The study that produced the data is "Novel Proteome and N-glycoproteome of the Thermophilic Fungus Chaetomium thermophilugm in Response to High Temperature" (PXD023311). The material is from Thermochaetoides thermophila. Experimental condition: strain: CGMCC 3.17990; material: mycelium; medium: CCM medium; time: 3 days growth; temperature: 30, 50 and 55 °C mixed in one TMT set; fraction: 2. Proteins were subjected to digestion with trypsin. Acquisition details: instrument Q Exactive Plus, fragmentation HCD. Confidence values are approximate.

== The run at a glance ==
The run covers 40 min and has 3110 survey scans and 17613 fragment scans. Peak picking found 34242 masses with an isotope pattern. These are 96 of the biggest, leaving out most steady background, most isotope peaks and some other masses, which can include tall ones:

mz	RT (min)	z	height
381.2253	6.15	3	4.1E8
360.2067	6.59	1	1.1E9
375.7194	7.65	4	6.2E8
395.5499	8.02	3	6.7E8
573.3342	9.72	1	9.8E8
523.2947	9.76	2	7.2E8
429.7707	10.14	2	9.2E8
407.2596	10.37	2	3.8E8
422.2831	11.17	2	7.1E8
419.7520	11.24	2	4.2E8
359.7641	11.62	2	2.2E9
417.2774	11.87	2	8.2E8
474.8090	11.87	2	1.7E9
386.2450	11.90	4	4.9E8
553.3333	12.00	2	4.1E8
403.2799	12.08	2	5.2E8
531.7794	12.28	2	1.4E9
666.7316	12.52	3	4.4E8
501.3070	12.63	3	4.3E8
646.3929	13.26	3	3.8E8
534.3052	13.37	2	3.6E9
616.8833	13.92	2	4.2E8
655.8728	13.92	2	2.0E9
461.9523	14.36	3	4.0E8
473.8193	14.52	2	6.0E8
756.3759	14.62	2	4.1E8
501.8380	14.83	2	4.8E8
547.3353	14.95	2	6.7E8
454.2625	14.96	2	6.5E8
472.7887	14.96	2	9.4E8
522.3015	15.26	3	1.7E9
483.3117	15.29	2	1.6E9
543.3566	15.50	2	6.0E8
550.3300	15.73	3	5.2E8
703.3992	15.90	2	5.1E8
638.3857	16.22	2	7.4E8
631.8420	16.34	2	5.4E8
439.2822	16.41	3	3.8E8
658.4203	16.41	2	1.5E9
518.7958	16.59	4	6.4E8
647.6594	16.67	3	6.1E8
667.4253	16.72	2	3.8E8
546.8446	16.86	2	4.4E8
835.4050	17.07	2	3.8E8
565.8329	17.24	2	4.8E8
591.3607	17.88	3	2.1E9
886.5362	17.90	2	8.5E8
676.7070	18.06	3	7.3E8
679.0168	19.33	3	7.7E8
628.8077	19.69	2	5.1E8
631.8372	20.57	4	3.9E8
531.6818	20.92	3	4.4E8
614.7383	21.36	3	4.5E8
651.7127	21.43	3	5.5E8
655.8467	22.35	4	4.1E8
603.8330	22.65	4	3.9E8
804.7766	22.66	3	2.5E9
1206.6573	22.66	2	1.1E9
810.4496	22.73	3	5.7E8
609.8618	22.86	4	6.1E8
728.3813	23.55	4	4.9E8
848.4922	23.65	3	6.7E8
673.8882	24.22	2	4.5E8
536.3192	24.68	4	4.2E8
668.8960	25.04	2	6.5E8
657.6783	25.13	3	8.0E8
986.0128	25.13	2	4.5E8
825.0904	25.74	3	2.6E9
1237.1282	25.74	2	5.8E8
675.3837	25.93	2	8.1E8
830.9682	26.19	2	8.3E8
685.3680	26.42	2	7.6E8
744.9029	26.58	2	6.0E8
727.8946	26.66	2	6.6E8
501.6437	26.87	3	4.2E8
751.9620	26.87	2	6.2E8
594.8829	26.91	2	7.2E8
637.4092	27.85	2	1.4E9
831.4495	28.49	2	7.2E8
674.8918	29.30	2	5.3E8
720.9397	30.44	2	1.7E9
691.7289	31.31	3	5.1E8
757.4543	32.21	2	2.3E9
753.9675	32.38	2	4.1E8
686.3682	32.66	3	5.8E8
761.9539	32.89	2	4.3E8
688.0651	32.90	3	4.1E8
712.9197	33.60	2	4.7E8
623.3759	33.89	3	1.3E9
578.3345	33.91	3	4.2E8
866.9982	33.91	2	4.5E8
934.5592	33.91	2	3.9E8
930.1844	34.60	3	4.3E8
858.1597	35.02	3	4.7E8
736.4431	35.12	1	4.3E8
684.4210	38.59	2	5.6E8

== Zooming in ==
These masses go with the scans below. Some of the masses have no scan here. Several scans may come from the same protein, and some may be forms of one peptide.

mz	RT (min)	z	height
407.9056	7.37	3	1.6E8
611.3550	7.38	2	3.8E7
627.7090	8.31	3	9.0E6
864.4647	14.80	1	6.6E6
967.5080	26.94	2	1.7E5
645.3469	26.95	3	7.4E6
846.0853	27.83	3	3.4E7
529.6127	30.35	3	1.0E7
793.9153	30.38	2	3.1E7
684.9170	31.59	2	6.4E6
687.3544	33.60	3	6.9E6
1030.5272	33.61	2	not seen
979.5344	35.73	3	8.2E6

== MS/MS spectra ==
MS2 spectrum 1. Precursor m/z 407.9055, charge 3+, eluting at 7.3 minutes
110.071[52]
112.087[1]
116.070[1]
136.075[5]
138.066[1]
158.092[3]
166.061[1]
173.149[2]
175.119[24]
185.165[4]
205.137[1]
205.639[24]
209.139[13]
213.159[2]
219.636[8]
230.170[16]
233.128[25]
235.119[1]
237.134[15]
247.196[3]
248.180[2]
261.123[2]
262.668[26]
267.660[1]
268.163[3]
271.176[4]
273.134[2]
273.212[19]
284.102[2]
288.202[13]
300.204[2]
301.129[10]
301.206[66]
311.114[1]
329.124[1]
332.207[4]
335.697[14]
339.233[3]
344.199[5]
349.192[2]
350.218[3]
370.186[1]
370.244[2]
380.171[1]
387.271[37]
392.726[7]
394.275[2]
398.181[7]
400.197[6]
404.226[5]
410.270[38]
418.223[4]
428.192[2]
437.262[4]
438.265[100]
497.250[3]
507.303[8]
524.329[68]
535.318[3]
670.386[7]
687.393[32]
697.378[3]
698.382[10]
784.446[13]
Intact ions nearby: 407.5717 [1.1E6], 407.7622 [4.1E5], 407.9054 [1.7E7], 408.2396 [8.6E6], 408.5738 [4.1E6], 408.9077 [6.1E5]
Identified fragments:
* 175.119 = y1+ +R
* 288.202 = y2+ +I
* 387.271 = y3+ +V
* 524.329 = y4+ +H
* 262.668 = y4++
* 687.393 = y5+ +Y
* 344.199 = y5++
* 784.446 = y6+ +P
* 392.726 = y6++
* 301.206 = b1+ +(tmt)-A
* 438.265 = b2+ +H
* 219.636 = b2++
* 535.318 = b3+ +P
* 268.163 = b3++
* 698.382 = b4+ +Y
* 418.223 = b5++ +H
* 158.092 = y1-NH3+
* 271.176 = y2-NH3+
* 370.244 = y3-NH3+
* 507.303 = y4-NH3+
* 273.212 = a1+
* 410.270 = a2+
* 670.386 = a4+
* 185.165 = int VI-CO
* 209.139 = int HV-CO
* 213.159 = int VI
* 233.128 = int PY-CO
* 235.119 = int HP
* 237.134 = int HV
* 261.123 = int PY
* 273.134 = int YH-CO
* 301.129 = int YH
* 350.218 = int HVI
* 398.181 = int HPY
* 400.197 = int YHV
* 497.250 = int PYHV
* 110.071 = immonium H
* 112.087 = immonium R-NH3
* 136.075 = immonium Y
* 230.170 = intact tag
Peptide call: (tmt)-AHPYHVIR [very high, 99%]

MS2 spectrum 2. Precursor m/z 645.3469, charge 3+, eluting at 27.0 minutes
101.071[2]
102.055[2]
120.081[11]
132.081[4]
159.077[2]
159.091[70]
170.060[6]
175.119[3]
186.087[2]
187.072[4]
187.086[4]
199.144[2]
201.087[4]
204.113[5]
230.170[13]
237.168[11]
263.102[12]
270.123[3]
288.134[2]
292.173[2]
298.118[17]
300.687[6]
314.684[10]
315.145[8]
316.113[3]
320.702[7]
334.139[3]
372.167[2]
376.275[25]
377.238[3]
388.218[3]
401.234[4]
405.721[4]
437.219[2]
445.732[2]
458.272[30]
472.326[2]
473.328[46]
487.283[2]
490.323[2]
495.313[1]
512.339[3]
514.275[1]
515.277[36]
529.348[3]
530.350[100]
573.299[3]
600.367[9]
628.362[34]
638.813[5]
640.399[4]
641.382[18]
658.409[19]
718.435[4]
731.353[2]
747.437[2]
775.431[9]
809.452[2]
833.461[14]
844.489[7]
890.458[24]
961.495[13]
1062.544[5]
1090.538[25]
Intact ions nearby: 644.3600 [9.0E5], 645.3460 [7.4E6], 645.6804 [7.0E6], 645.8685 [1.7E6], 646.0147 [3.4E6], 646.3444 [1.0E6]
Identified fragments:
* 376.275 = y1+ +K(tmt)
* 473.328 = y2+ +P
* 237.168 = y2++
* 530.350 = y3+ +G
* 658.409 = y4+ +Q
* 844.489 = y5+ +W
* 401.234 = b2+ +(tmt)-GN
* 515.277 = b3+ +N
* 628.362 = b4+ +I
* 775.431 = b5+ +F
* 890.458 = b6+ +D
* 961.495 = b7+ +A
* 1090.538 = b8+ +E
* 512.339 = y3-H2O+
* 640.399 = y4-H2O+
* 641.382 = y4-NH3+
* 514.275 = y7-NH3++
* 487.283 = a3+
* 600.367 = a4+
* 747.437 = a5+
* 1062.544 = a8+
* 159.077 = int DA-CO
* 186.087 = int QG
* 187.072 = int DA
* 201.087 = int AE
* 263.102 = int FD
* 315.145 = int WQ
* 316.113 = int DAE
* 334.139 = int FDA
* 372.167 = int WQG
* 101.071 = immonium Q
* 102.055 = immonium E
* 120.081 = immonium F
* 159.091 = immonium W
* 230.170 = intact tag
Peptide call: (tmt)-GNNIFDAEWQGPK(tmt) [high, 90%]
Probably mixed in: (tmt)-FLLDDPVSR, 2+, precursor 645.87. Ions: y1+ 175.119, y4+ 458.272, b2+ 490.323, y5+ 573.299, b4+ 718.435, b5+ 833.461

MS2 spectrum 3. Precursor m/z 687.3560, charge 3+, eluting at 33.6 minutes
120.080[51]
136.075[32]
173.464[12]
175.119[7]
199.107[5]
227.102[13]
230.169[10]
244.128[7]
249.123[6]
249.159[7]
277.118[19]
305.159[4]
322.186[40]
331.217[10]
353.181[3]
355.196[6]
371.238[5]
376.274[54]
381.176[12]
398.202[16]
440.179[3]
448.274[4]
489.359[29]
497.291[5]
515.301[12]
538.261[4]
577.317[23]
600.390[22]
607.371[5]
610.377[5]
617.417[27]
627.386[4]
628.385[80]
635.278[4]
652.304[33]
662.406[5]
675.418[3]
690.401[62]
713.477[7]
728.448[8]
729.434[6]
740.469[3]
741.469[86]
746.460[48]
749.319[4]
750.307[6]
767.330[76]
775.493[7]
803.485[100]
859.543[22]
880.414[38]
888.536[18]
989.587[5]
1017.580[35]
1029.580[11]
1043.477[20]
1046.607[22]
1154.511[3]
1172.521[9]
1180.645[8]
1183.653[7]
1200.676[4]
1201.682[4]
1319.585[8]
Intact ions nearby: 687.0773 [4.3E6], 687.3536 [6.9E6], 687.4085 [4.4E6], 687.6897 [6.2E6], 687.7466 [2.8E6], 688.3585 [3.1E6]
Identified fragments:
* 175.119 = y1+ +R
* 322.186 = y2+ +F
* 538.261 = y4+ +TD
* 652.304 = y5+ +N
* 767.330 = y6+ +N(deam)
* 880.414 = y7+ +I
* 1043.477 = y8+ +Y
* 1172.521 = y9+ +E
* 1319.585 = y10+ +F
* 331.217 = b1+ +(tmt)-T
* 515.301 = b3+ +PS
* 628.385 = b4+ +L
* 741.469 = b5+ +I
* 888.536 = b6+ +F
* 1017.580 = b7+ +E
* 1180.645 = b8+ +Y
* 305.159 = y2-NH3+
* 635.278 = y5-NH3+
* 749.319 = y6-H2O+
* 750.307 = y6-NH3+
* 1154.511 = y9-H2O+
* 497.291 = b3-H2O+
* 610.377 = b4-H2O+
* 600.390 = a4+
* 713.477 = a5+
* 989.587 = a7+
* 249.123 = int FE-CO
* 277.118 = int FE
* 440.179 = int FEY
* 120.080 = immonium F
* 136.075 = immonium Y
* 230.169 = intact tag
Peptide call: (tmt)-TPSLIFEYIN(deam)NTDFR [very high, 99%]

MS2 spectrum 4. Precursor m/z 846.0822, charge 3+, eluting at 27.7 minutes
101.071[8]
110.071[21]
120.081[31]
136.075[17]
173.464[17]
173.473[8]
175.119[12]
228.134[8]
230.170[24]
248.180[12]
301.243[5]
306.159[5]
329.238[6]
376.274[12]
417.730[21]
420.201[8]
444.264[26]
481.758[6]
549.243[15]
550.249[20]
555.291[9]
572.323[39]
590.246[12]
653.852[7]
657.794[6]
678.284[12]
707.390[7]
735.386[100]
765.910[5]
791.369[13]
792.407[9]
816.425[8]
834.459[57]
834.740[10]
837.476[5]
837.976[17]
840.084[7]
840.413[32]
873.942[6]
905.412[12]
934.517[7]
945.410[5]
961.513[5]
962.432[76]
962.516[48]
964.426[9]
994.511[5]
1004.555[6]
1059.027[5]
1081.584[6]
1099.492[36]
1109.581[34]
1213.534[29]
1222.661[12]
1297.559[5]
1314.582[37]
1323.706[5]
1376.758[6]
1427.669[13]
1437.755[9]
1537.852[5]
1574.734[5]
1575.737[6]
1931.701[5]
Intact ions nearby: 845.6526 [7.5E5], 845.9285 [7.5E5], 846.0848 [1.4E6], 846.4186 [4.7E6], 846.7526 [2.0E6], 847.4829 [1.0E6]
Identified fragments:
* 175.119 = y1+ +R
* 306.159 = y2+ +M
* 420.201 = y3+ +N
* 549.243 = y4+ +E
* 678.284 = y5+ +E
* 791.369 = y6+ +L
* 905.412 = y7+ +N
* 962.432 = y8+ +G
* 1099.492 = y9+ +H
* 550.249 = y9++
* 1213.534 = y10+ +N
* 1314.582 = y11+ +T
* 657.794 = y11++
* 1427.669 = y12+ +L
* 1574.734 = y13+ +F
* 329.238 = b1+ +(tmt)-V
* 444.264 = b2+ +D
* 572.323 = b4+ +GA
* 735.386 = b5+ +Y
* 834.459 = b6+ +V
* 962.516 = b7+ +Q
* 1109.581 = b8+ +F
* 1222.661 = b9+ +L
* 1323.706 = b10+ +T
* 1437.755 = b11+ +N
* 816.425 = b13++ +HG
* 994.511 = b16++ +NLE
* 1059.027 = b17++ +E
* 945.410 = y8-NH3+
* 1297.559 = y11-NH3+
* 301.243 = a1+
* 707.390 = a5+
* 934.517 = a7+
* 1081.584 = a8+
* 840.084 = precursor-H2O+++
* 840.413 = precursor-NH3+++
* 228.134 = int VQ
* 101.071 = immonium Q
* 110.071 = immonium H
* 120.081 = immonium F
* 136.075 = immonium Y
* 230.170 = intact tag
* 1575.737 = y13+ iso1
Peptide call: (tmt)-VDGAYVQFLTNHGNLEENMR [very high, 99%]

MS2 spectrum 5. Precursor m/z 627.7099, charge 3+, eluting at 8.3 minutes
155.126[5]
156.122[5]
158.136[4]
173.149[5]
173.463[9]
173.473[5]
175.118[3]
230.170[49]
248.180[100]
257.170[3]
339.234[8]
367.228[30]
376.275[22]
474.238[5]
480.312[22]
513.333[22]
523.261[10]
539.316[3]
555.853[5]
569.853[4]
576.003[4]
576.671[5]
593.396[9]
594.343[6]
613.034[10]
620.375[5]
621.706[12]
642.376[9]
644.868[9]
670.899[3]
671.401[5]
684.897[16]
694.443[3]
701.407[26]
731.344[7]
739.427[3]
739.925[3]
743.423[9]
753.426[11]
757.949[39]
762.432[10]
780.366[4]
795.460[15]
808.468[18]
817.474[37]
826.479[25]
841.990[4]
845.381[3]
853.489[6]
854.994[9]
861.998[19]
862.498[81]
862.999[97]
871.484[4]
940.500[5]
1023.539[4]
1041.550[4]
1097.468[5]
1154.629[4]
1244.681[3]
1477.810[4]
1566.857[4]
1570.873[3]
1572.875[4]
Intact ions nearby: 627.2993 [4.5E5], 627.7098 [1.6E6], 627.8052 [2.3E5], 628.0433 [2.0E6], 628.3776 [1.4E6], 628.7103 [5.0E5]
Identified fragments: none
Peptide call: no reliable match

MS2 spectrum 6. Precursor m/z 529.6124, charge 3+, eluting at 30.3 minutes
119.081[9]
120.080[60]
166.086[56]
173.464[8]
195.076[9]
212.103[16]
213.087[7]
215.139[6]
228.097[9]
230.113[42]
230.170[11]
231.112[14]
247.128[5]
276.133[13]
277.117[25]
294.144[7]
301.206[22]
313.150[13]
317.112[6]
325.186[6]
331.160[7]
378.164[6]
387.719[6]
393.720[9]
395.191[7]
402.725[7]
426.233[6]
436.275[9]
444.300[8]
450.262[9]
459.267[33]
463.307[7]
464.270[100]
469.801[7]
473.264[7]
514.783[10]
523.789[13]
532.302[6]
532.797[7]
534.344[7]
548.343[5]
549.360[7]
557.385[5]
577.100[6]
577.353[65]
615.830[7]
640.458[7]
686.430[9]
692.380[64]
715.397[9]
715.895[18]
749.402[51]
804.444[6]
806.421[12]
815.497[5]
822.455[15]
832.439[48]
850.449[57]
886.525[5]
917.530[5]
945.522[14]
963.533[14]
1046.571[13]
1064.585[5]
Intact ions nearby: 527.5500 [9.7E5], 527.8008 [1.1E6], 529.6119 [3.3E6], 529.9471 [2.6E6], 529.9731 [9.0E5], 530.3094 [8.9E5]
Identified fragments:
* 166.086 = y1+ +F
* 294.144 = y2+ +Q
* 395.191 = y3+ +T
* 301.206 = b1+ +(tmt)-A
* 464.270 = b2+ +Y
* 577.353 = b3+ +L
* 692.380 = b4+ +D
* 749.402 = b5+ +G
* 850.449 = b6+ +T
* 963.533 = b7+ +L
* 1064.585 = b8+ +T
* 276.133 = y2-H2O+
* 277.117 = y2-NH3+
* 378.164 = y3-NH3+
* 832.439 = b6-H2O+
* 945.522 = b7-H2O+
* 1046.571 = b8-H2O+
* 436.275 = a2+
* 549.360 = a3+
* 822.455 = a6+
* 212.103 = int TQ-H2O
* 215.139 = int TL
* 230.113 = int TQ
* 313.150 = int TQT-H2O
* 331.160 = int TQT
* 120.080 = immonium F
* 230.170 = intact tag
Peptide call: (tmt)-AYLDGTLTQTQF [very high, 99%]

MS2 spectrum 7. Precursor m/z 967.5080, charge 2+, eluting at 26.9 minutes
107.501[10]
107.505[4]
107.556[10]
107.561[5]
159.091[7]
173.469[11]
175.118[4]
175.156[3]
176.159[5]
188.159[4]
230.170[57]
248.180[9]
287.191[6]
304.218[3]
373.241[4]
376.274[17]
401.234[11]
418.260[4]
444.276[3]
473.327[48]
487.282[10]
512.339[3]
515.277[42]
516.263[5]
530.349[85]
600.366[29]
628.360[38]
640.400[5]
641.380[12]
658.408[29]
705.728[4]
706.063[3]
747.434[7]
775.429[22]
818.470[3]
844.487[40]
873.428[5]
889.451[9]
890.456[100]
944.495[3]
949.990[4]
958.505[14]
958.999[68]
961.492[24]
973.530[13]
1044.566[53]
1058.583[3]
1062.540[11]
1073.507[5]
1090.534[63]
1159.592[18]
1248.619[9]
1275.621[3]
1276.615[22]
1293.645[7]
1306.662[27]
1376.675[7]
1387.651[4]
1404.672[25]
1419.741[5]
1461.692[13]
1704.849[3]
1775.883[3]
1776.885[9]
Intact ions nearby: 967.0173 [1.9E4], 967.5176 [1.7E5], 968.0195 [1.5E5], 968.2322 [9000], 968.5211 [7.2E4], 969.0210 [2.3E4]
Same neutral mass as scan 2, at another charge and at about the same time. Shared peaks include that scan's b6+, b7+, b8+, y1+, y2+, y3+, y4+ and y5+.
Identified fragments:
* 376.274 = y1+ +K(tmt)
* 473.327 = y2+ +P
* 530.349 = y3+ +G
* 658.408 = y4+ +Q
* 844.487 = y5+ +W
* 973.530 = y6+ +E
* 1044.566 = y7+ +A
* 1159.592 = y8+ +D
* 1306.662 = y9+ +F
* 1419.741 = y10+ +I
* 287.191 = b1+ +(tmt)-G
* 401.234 = b2+ +N
* 515.277 = b3+ +N
* 628.360 = b4+ +I
* 775.429 = b5+ +F
* 890.456 = b6+ +D
* 961.492 = b7+ +A
* 1090.534 = b8+ +E
* 1276.615 = b9+ +W
* 1404.672 = b10+ +Q
* 1461.692 = b11+ +G
* 512.339 = y3-H2O+
* 640.400 = y4-H2O+
* 641.380 = y4-NH3+
* 873.428 = b6-NH3+
* 1073.507 = b8-NH3+
* 1387.651 = b10-NH3+
* 373.241 = a2+
* 487.282 = a3+
* 600.366 = a4+
* 747.434 = a5+
* 1062.540 = a8+
* 1248.619 = a9+
* 1376.675 = a10+
* 958.505 = precursor-H2O++
* 958.999 = precursor-NH3++
* 159.091 = immonium W
* 230.170 = intact tag
Peptide call: (tmt)-GNNIFDAEWQGPK(tmt) [very high, 99%]

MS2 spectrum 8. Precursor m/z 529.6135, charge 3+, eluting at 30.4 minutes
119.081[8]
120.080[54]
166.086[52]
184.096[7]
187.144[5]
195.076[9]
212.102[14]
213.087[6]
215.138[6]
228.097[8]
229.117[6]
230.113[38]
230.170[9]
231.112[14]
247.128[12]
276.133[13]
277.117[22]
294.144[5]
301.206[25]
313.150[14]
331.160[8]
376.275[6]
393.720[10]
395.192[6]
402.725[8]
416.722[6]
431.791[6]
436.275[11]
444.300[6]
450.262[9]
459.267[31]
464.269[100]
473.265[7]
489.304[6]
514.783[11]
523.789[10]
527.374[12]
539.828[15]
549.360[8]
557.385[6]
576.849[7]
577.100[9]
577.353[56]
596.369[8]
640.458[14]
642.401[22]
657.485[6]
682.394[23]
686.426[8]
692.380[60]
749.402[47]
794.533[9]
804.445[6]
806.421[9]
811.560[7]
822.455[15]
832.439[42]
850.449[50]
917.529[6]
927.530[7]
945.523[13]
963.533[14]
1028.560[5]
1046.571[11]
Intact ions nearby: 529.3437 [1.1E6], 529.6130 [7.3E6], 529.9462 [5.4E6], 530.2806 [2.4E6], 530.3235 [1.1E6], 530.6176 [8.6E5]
The same precursor as scan 6 and at about the same time. Recurring here: scan 6's b3+, b4+, b5+, b6+, b7+, y1+, y2+ and y3+.
Identified fragments:
* 166.086 = y1+ +F
* 294.144 = y2+ +Q
* 395.192 = y3+ +T
* 301.206 = b1+ +(tmt)-A
* 464.269 = b2+ +Y
* 577.353 = b3+ +L
* 692.380 = b4+ +D
* 749.402 = b5+ +G
* 850.449 = b6+ +T
* 963.533 = b7+ +L
* 276.133 = y2-H2O+
* 277.117 = y2-NH3+
* 832.439 = b6-H2O+
* 945.523 = b7-H2O+
* 1046.571 = b8-H2O+
* 436.275 = a2+
* 549.360 = a3+
* 822.455 = a6+
* 187.144 = int TL-CO
* 212.102 = int TQ-H2O
* 215.138 = int TL
* 229.117 = int LD
* 230.113 = int TQ
* 313.150 = int TQT-H2O
* 331.160 = int TQT
* 120.080 = immonium F
* 230.170 = intact tag
Peptide call: (tmt)-AYLDGTLTQTQF [very high, 99%]

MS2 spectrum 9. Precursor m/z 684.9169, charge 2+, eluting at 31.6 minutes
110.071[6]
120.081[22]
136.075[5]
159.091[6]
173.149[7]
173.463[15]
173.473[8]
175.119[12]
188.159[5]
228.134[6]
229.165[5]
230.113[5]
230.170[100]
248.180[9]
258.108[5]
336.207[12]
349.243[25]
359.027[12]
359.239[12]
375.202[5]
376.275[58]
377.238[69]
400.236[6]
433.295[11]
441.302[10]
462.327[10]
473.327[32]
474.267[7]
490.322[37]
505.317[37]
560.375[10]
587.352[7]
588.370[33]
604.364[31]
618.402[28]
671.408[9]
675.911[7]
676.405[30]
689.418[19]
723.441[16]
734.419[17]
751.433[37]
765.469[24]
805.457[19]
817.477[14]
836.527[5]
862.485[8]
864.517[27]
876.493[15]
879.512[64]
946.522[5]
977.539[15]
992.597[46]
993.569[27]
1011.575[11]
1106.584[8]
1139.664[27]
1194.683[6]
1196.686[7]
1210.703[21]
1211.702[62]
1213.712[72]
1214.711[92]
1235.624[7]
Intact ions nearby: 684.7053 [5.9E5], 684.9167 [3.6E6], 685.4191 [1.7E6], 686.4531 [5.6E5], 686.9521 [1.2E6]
Identified fragments:
* 376.275 = y1+ +K(tmt)
* 505.317 = y2+ +E
* 618.402 = y3+ +I
* 765.469 = y4+ +F
* 879.512 = y5+ +N
* 992.597 = y6+ +I
* 377.238 = b1+ +(tmt)-F
* 490.322 = b2+ +I
* 604.364 = b3+ +N
* 751.433 = b4+ +F
* 864.517 = b5+ +I
* 993.569 = b6+ +E
* 862.485 = y5-NH3+
* 349.243 = a1+
* 462.327 = a2+
* 723.441 = a4+
* 836.527 = a5+
* 675.911 = precursor-H2O++
* 676.405 = precursor-NH3++
* 228.134 = int IN
* 375.202 = int INF
* 120.081 = immonium F
* 230.170 = intact tag
Peptide call: (tmt)-FINFIEK(tmt) [very high, 99%]

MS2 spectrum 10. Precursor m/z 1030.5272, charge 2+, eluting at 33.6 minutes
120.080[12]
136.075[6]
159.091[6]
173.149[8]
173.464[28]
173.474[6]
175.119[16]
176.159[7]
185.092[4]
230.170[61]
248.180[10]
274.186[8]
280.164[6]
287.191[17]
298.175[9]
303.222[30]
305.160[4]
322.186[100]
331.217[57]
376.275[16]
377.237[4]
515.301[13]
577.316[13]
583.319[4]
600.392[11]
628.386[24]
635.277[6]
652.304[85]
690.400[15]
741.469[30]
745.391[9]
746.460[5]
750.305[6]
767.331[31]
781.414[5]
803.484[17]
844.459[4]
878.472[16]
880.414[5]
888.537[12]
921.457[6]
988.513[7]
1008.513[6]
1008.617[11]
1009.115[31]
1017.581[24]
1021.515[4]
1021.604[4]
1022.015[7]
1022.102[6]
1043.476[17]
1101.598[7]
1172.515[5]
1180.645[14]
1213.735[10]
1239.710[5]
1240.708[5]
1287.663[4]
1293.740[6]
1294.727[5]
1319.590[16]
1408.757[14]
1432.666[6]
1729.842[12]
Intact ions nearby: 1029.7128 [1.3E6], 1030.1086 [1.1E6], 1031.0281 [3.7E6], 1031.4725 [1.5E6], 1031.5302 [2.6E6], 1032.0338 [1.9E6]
Same neutral mass as scan 3, at another charge and at about the same time. The peaks in common include scan 3's y1+, y2+, y5+, y6+, y7+, y8+, y9+ and y10+.
Identified fragments:
* 175.119 = y1+ +R
* 322.186 = y2+ +F
* 652.304 = y5+ +NTD
* 767.331 = y6+ +N(deam)
* 880.414 = y7+ +I
* 1043.476 = y8+ +Y
* 1172.515 = y9+ +E
* 1319.590 = y10+ +F
* 1432.666 = y11+ +I
* 1729.842 = y14+ +PSL
* 331.217 = b1+ +(tmt)-T
* 515.301 = b3+ +PS
* 628.386 = b4+ +L
* 741.469 = b5+ +I
* 888.537 = b6+ +F
* 1017.581 = b7+ +E
* 1180.645 = b8+ +Y
* 1408.757 = b10+ +IN(deam)
* 305.160 = y2-NH3+
* 635.277 = y5-NH3+
* 750.305 = y6-NH3+
* 303.222 = a1+
* 600.392 = a4+
* 1021.515 = precursor-H2O++
* 1022.015 = precursor-NH3++
* 185.092 = int PS
* 280.164 = int PSL-H2O
* 298.175 = int PSL
* 120.080 = immonium F
* 136.075 = immonium Y
* 230.170 = intact tag
Peptide call: (tmt)-TPSLIFEYIN(deam)NTDFR [very high, 99%]

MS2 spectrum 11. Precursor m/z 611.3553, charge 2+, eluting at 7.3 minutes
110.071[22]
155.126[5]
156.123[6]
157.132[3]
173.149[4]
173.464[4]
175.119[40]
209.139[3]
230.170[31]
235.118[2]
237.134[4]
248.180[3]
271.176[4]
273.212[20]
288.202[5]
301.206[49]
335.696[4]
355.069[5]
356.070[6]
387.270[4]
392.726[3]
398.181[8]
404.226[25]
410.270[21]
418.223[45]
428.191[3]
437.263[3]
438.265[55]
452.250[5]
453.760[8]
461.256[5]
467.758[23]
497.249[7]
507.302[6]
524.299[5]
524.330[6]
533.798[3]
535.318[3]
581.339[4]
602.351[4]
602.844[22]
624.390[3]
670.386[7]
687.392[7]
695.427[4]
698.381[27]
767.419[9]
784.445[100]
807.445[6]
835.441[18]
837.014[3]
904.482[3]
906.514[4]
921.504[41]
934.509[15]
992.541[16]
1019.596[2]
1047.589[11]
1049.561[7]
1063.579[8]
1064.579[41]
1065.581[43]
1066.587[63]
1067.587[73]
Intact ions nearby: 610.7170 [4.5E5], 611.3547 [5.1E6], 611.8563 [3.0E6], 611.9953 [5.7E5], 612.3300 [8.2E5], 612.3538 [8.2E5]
Same neutral mass as scan 1, at another charge and at about the same time. The peaks in common include scan 1's b5++, y1+, y2+, y3+, y4+, y5+, y6+ and y6++.
Identified fragments:
* 175.119 = y1+ +R
* 288.202 = y2+ +I
* 387.270 = y3+ +V
* 524.330 = y4+ +H
* 687.392 = y5+ +Y
* 784.445 = y6+ +P
* 392.726 = y6++
* 921.504 = y7+ +H
* 461.256 = y7++
* 301.206 = b1+ +(tmt)-A
* 438.265 = b2+ +H
* 535.318 = b3+ +P
* 698.381 = b4+ +Y
* 835.441 = b5+ +H
* 418.223 = b5++
* 934.509 = b6+ +V
* 467.758 = b6++
* 1047.589 = b7+ +I
* 524.299 = b7++
* 271.176 = y2-NH3+
* 507.302 = y4-NH3+
* 767.419 = y6-NH3+
* 904.482 = y7-NH3+
* 273.212 = a1+
* 410.270 = a2+
* 670.386 = a4+
* 807.445 = a5+
* 906.514 = a6+
* 1019.596 = a7+
* 602.351 = precursor-H2O++
* 602.844 = precursor-NH3++
* 209.139 = int HV-CO
* 235.118 = int HP
* 237.134 = int HV
* 398.181 = int HPY
* 497.249 = int PYHV
* 110.071 = immonium H
* 230.170 = intact tag
Peptide call: (tmt)-AHPYHVIR [very high, 99%]

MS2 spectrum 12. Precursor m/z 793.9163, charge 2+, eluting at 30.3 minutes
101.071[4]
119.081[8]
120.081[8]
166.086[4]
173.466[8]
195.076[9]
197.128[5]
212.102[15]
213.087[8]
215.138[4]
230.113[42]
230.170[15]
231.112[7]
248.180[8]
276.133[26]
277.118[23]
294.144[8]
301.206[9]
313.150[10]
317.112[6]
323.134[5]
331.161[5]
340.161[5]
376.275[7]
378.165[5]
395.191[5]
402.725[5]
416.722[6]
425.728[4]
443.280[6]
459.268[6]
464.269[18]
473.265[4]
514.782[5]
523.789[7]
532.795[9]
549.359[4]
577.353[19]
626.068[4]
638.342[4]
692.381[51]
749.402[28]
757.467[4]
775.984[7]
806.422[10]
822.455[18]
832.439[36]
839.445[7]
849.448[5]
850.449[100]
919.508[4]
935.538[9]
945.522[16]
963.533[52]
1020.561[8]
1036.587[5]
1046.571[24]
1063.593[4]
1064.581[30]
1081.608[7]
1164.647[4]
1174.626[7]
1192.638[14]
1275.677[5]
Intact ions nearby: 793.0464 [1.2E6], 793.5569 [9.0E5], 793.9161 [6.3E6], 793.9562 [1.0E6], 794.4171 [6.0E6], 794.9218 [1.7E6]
Same neutral mass as scan 8, in a different charge state and at about the same time. Recurring here: that scan's b3+, b4+, b5+, b6+, b7+, y1+, y2+ and y3+.
Identified fragments:
* 166.086 = y1+ +F
* 294.144 = y2+ +Q
* 395.191 = y3+ +T
* 301.206 = b1+ +(tmt)-A
* 464.269 = b2+ +Y
* 577.353 = b3+ +L
* 692.381 = b4+ +D
* 749.402 = b5+ +G
* 850.449 = b6+ +T
* 963.533 = b7+ +L
* 1064.581 = b8+ +T
* 1192.638 = b9+ +Q
* 276.133 = y2-H2O+
* 277.118 = y2-NH3+
* 378.165 = y3-NH3+
* 832.439 = b6-H2O+
* 945.522 = b7-H2O+
* 1046.571 = b8-H2O+
* 1174.626 = b9-H2O+
* 1275.677 = b10-H2O+
* 549.359 = a3+
* 822.455 = a6+
* 935.538 = a7+
* 1036.587 = a8+
* 1164.647 = a9+
* 197.128 = int TL-H2O
* 212.102 = int TQ-H2O
* 215.138 = int TL
* 230.113 = int TQ
* 313.150 = int TQT-H2O
* 331.161 = int TQT
* 101.071 = immonium Q
* 120.081 = immonium F
* 230.170 = intact tag
Peptide call: (tmt)-AYLDGTLTQTQF [very high, 99%]

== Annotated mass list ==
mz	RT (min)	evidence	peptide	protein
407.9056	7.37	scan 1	(tmt)-AHPYHVIR	60S ribosomal protein L10-like protein (G0SEI1)
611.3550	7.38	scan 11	(tmt)-AHPYHVIR	60S ribosomal protein L10-like protein (G0SEI1)
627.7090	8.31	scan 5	unassigned	-
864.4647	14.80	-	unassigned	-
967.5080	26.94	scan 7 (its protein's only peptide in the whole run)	(tmt)-GNNIFDAEWQGPK(tmt)	Xylosidase-like protein (G0S0W1) (rests on one peptide)
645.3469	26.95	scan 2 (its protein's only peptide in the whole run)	(tmt)-GNNIFDAEWQGPK(tmt)	Xylosidase-like protein (G0S0W1) (rests on one peptide)
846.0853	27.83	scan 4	(tmt)-VDGAYVQFLTNHGNLEENMR	60S ribosomal protein L10-like protein (G0SEI1)
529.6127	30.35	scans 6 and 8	(tmt)-AYLDGTLTQTQF	Casein kinase II subunit alpha (G0SF20)
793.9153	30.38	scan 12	(tmt)-AYLDGTLTQTQF	Casein kinase II subunit alpha (G0SF20)
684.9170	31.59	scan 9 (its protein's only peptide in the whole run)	(tmt)-FINFIEK(tmt)	1-phosphatidylinositol-4-phosphate 5-kinase (G0S2C1) (rests on one peptide)
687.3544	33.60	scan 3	(tmt)-TPSLIFEYIN(deam)NTDFR	Casein kinase II subunit alpha (G0SF20)
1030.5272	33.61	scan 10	(tmt)-TPSLIFEYIN(deam)NTDFR	Casein kinase II subunit alpha (G0SF20)
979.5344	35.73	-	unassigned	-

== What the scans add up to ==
- Scans 1, 4 and 11: 2 peptides of 60S ribosomal protein L10-like protein (CTHT_0063830, G0SEI1, Chaetomium thermophilum). These scans cover residues 91-98 and 192-211 of its 219 residues.
- Scans 3, 6, 8, 10 and 12: 2 peptides of Casein kinase II subunit alpha (CTHT_0060510, G0SF20, Chaetomium thermophilum). These scans cover residues 192-206 and 425-436 of its 436 residues.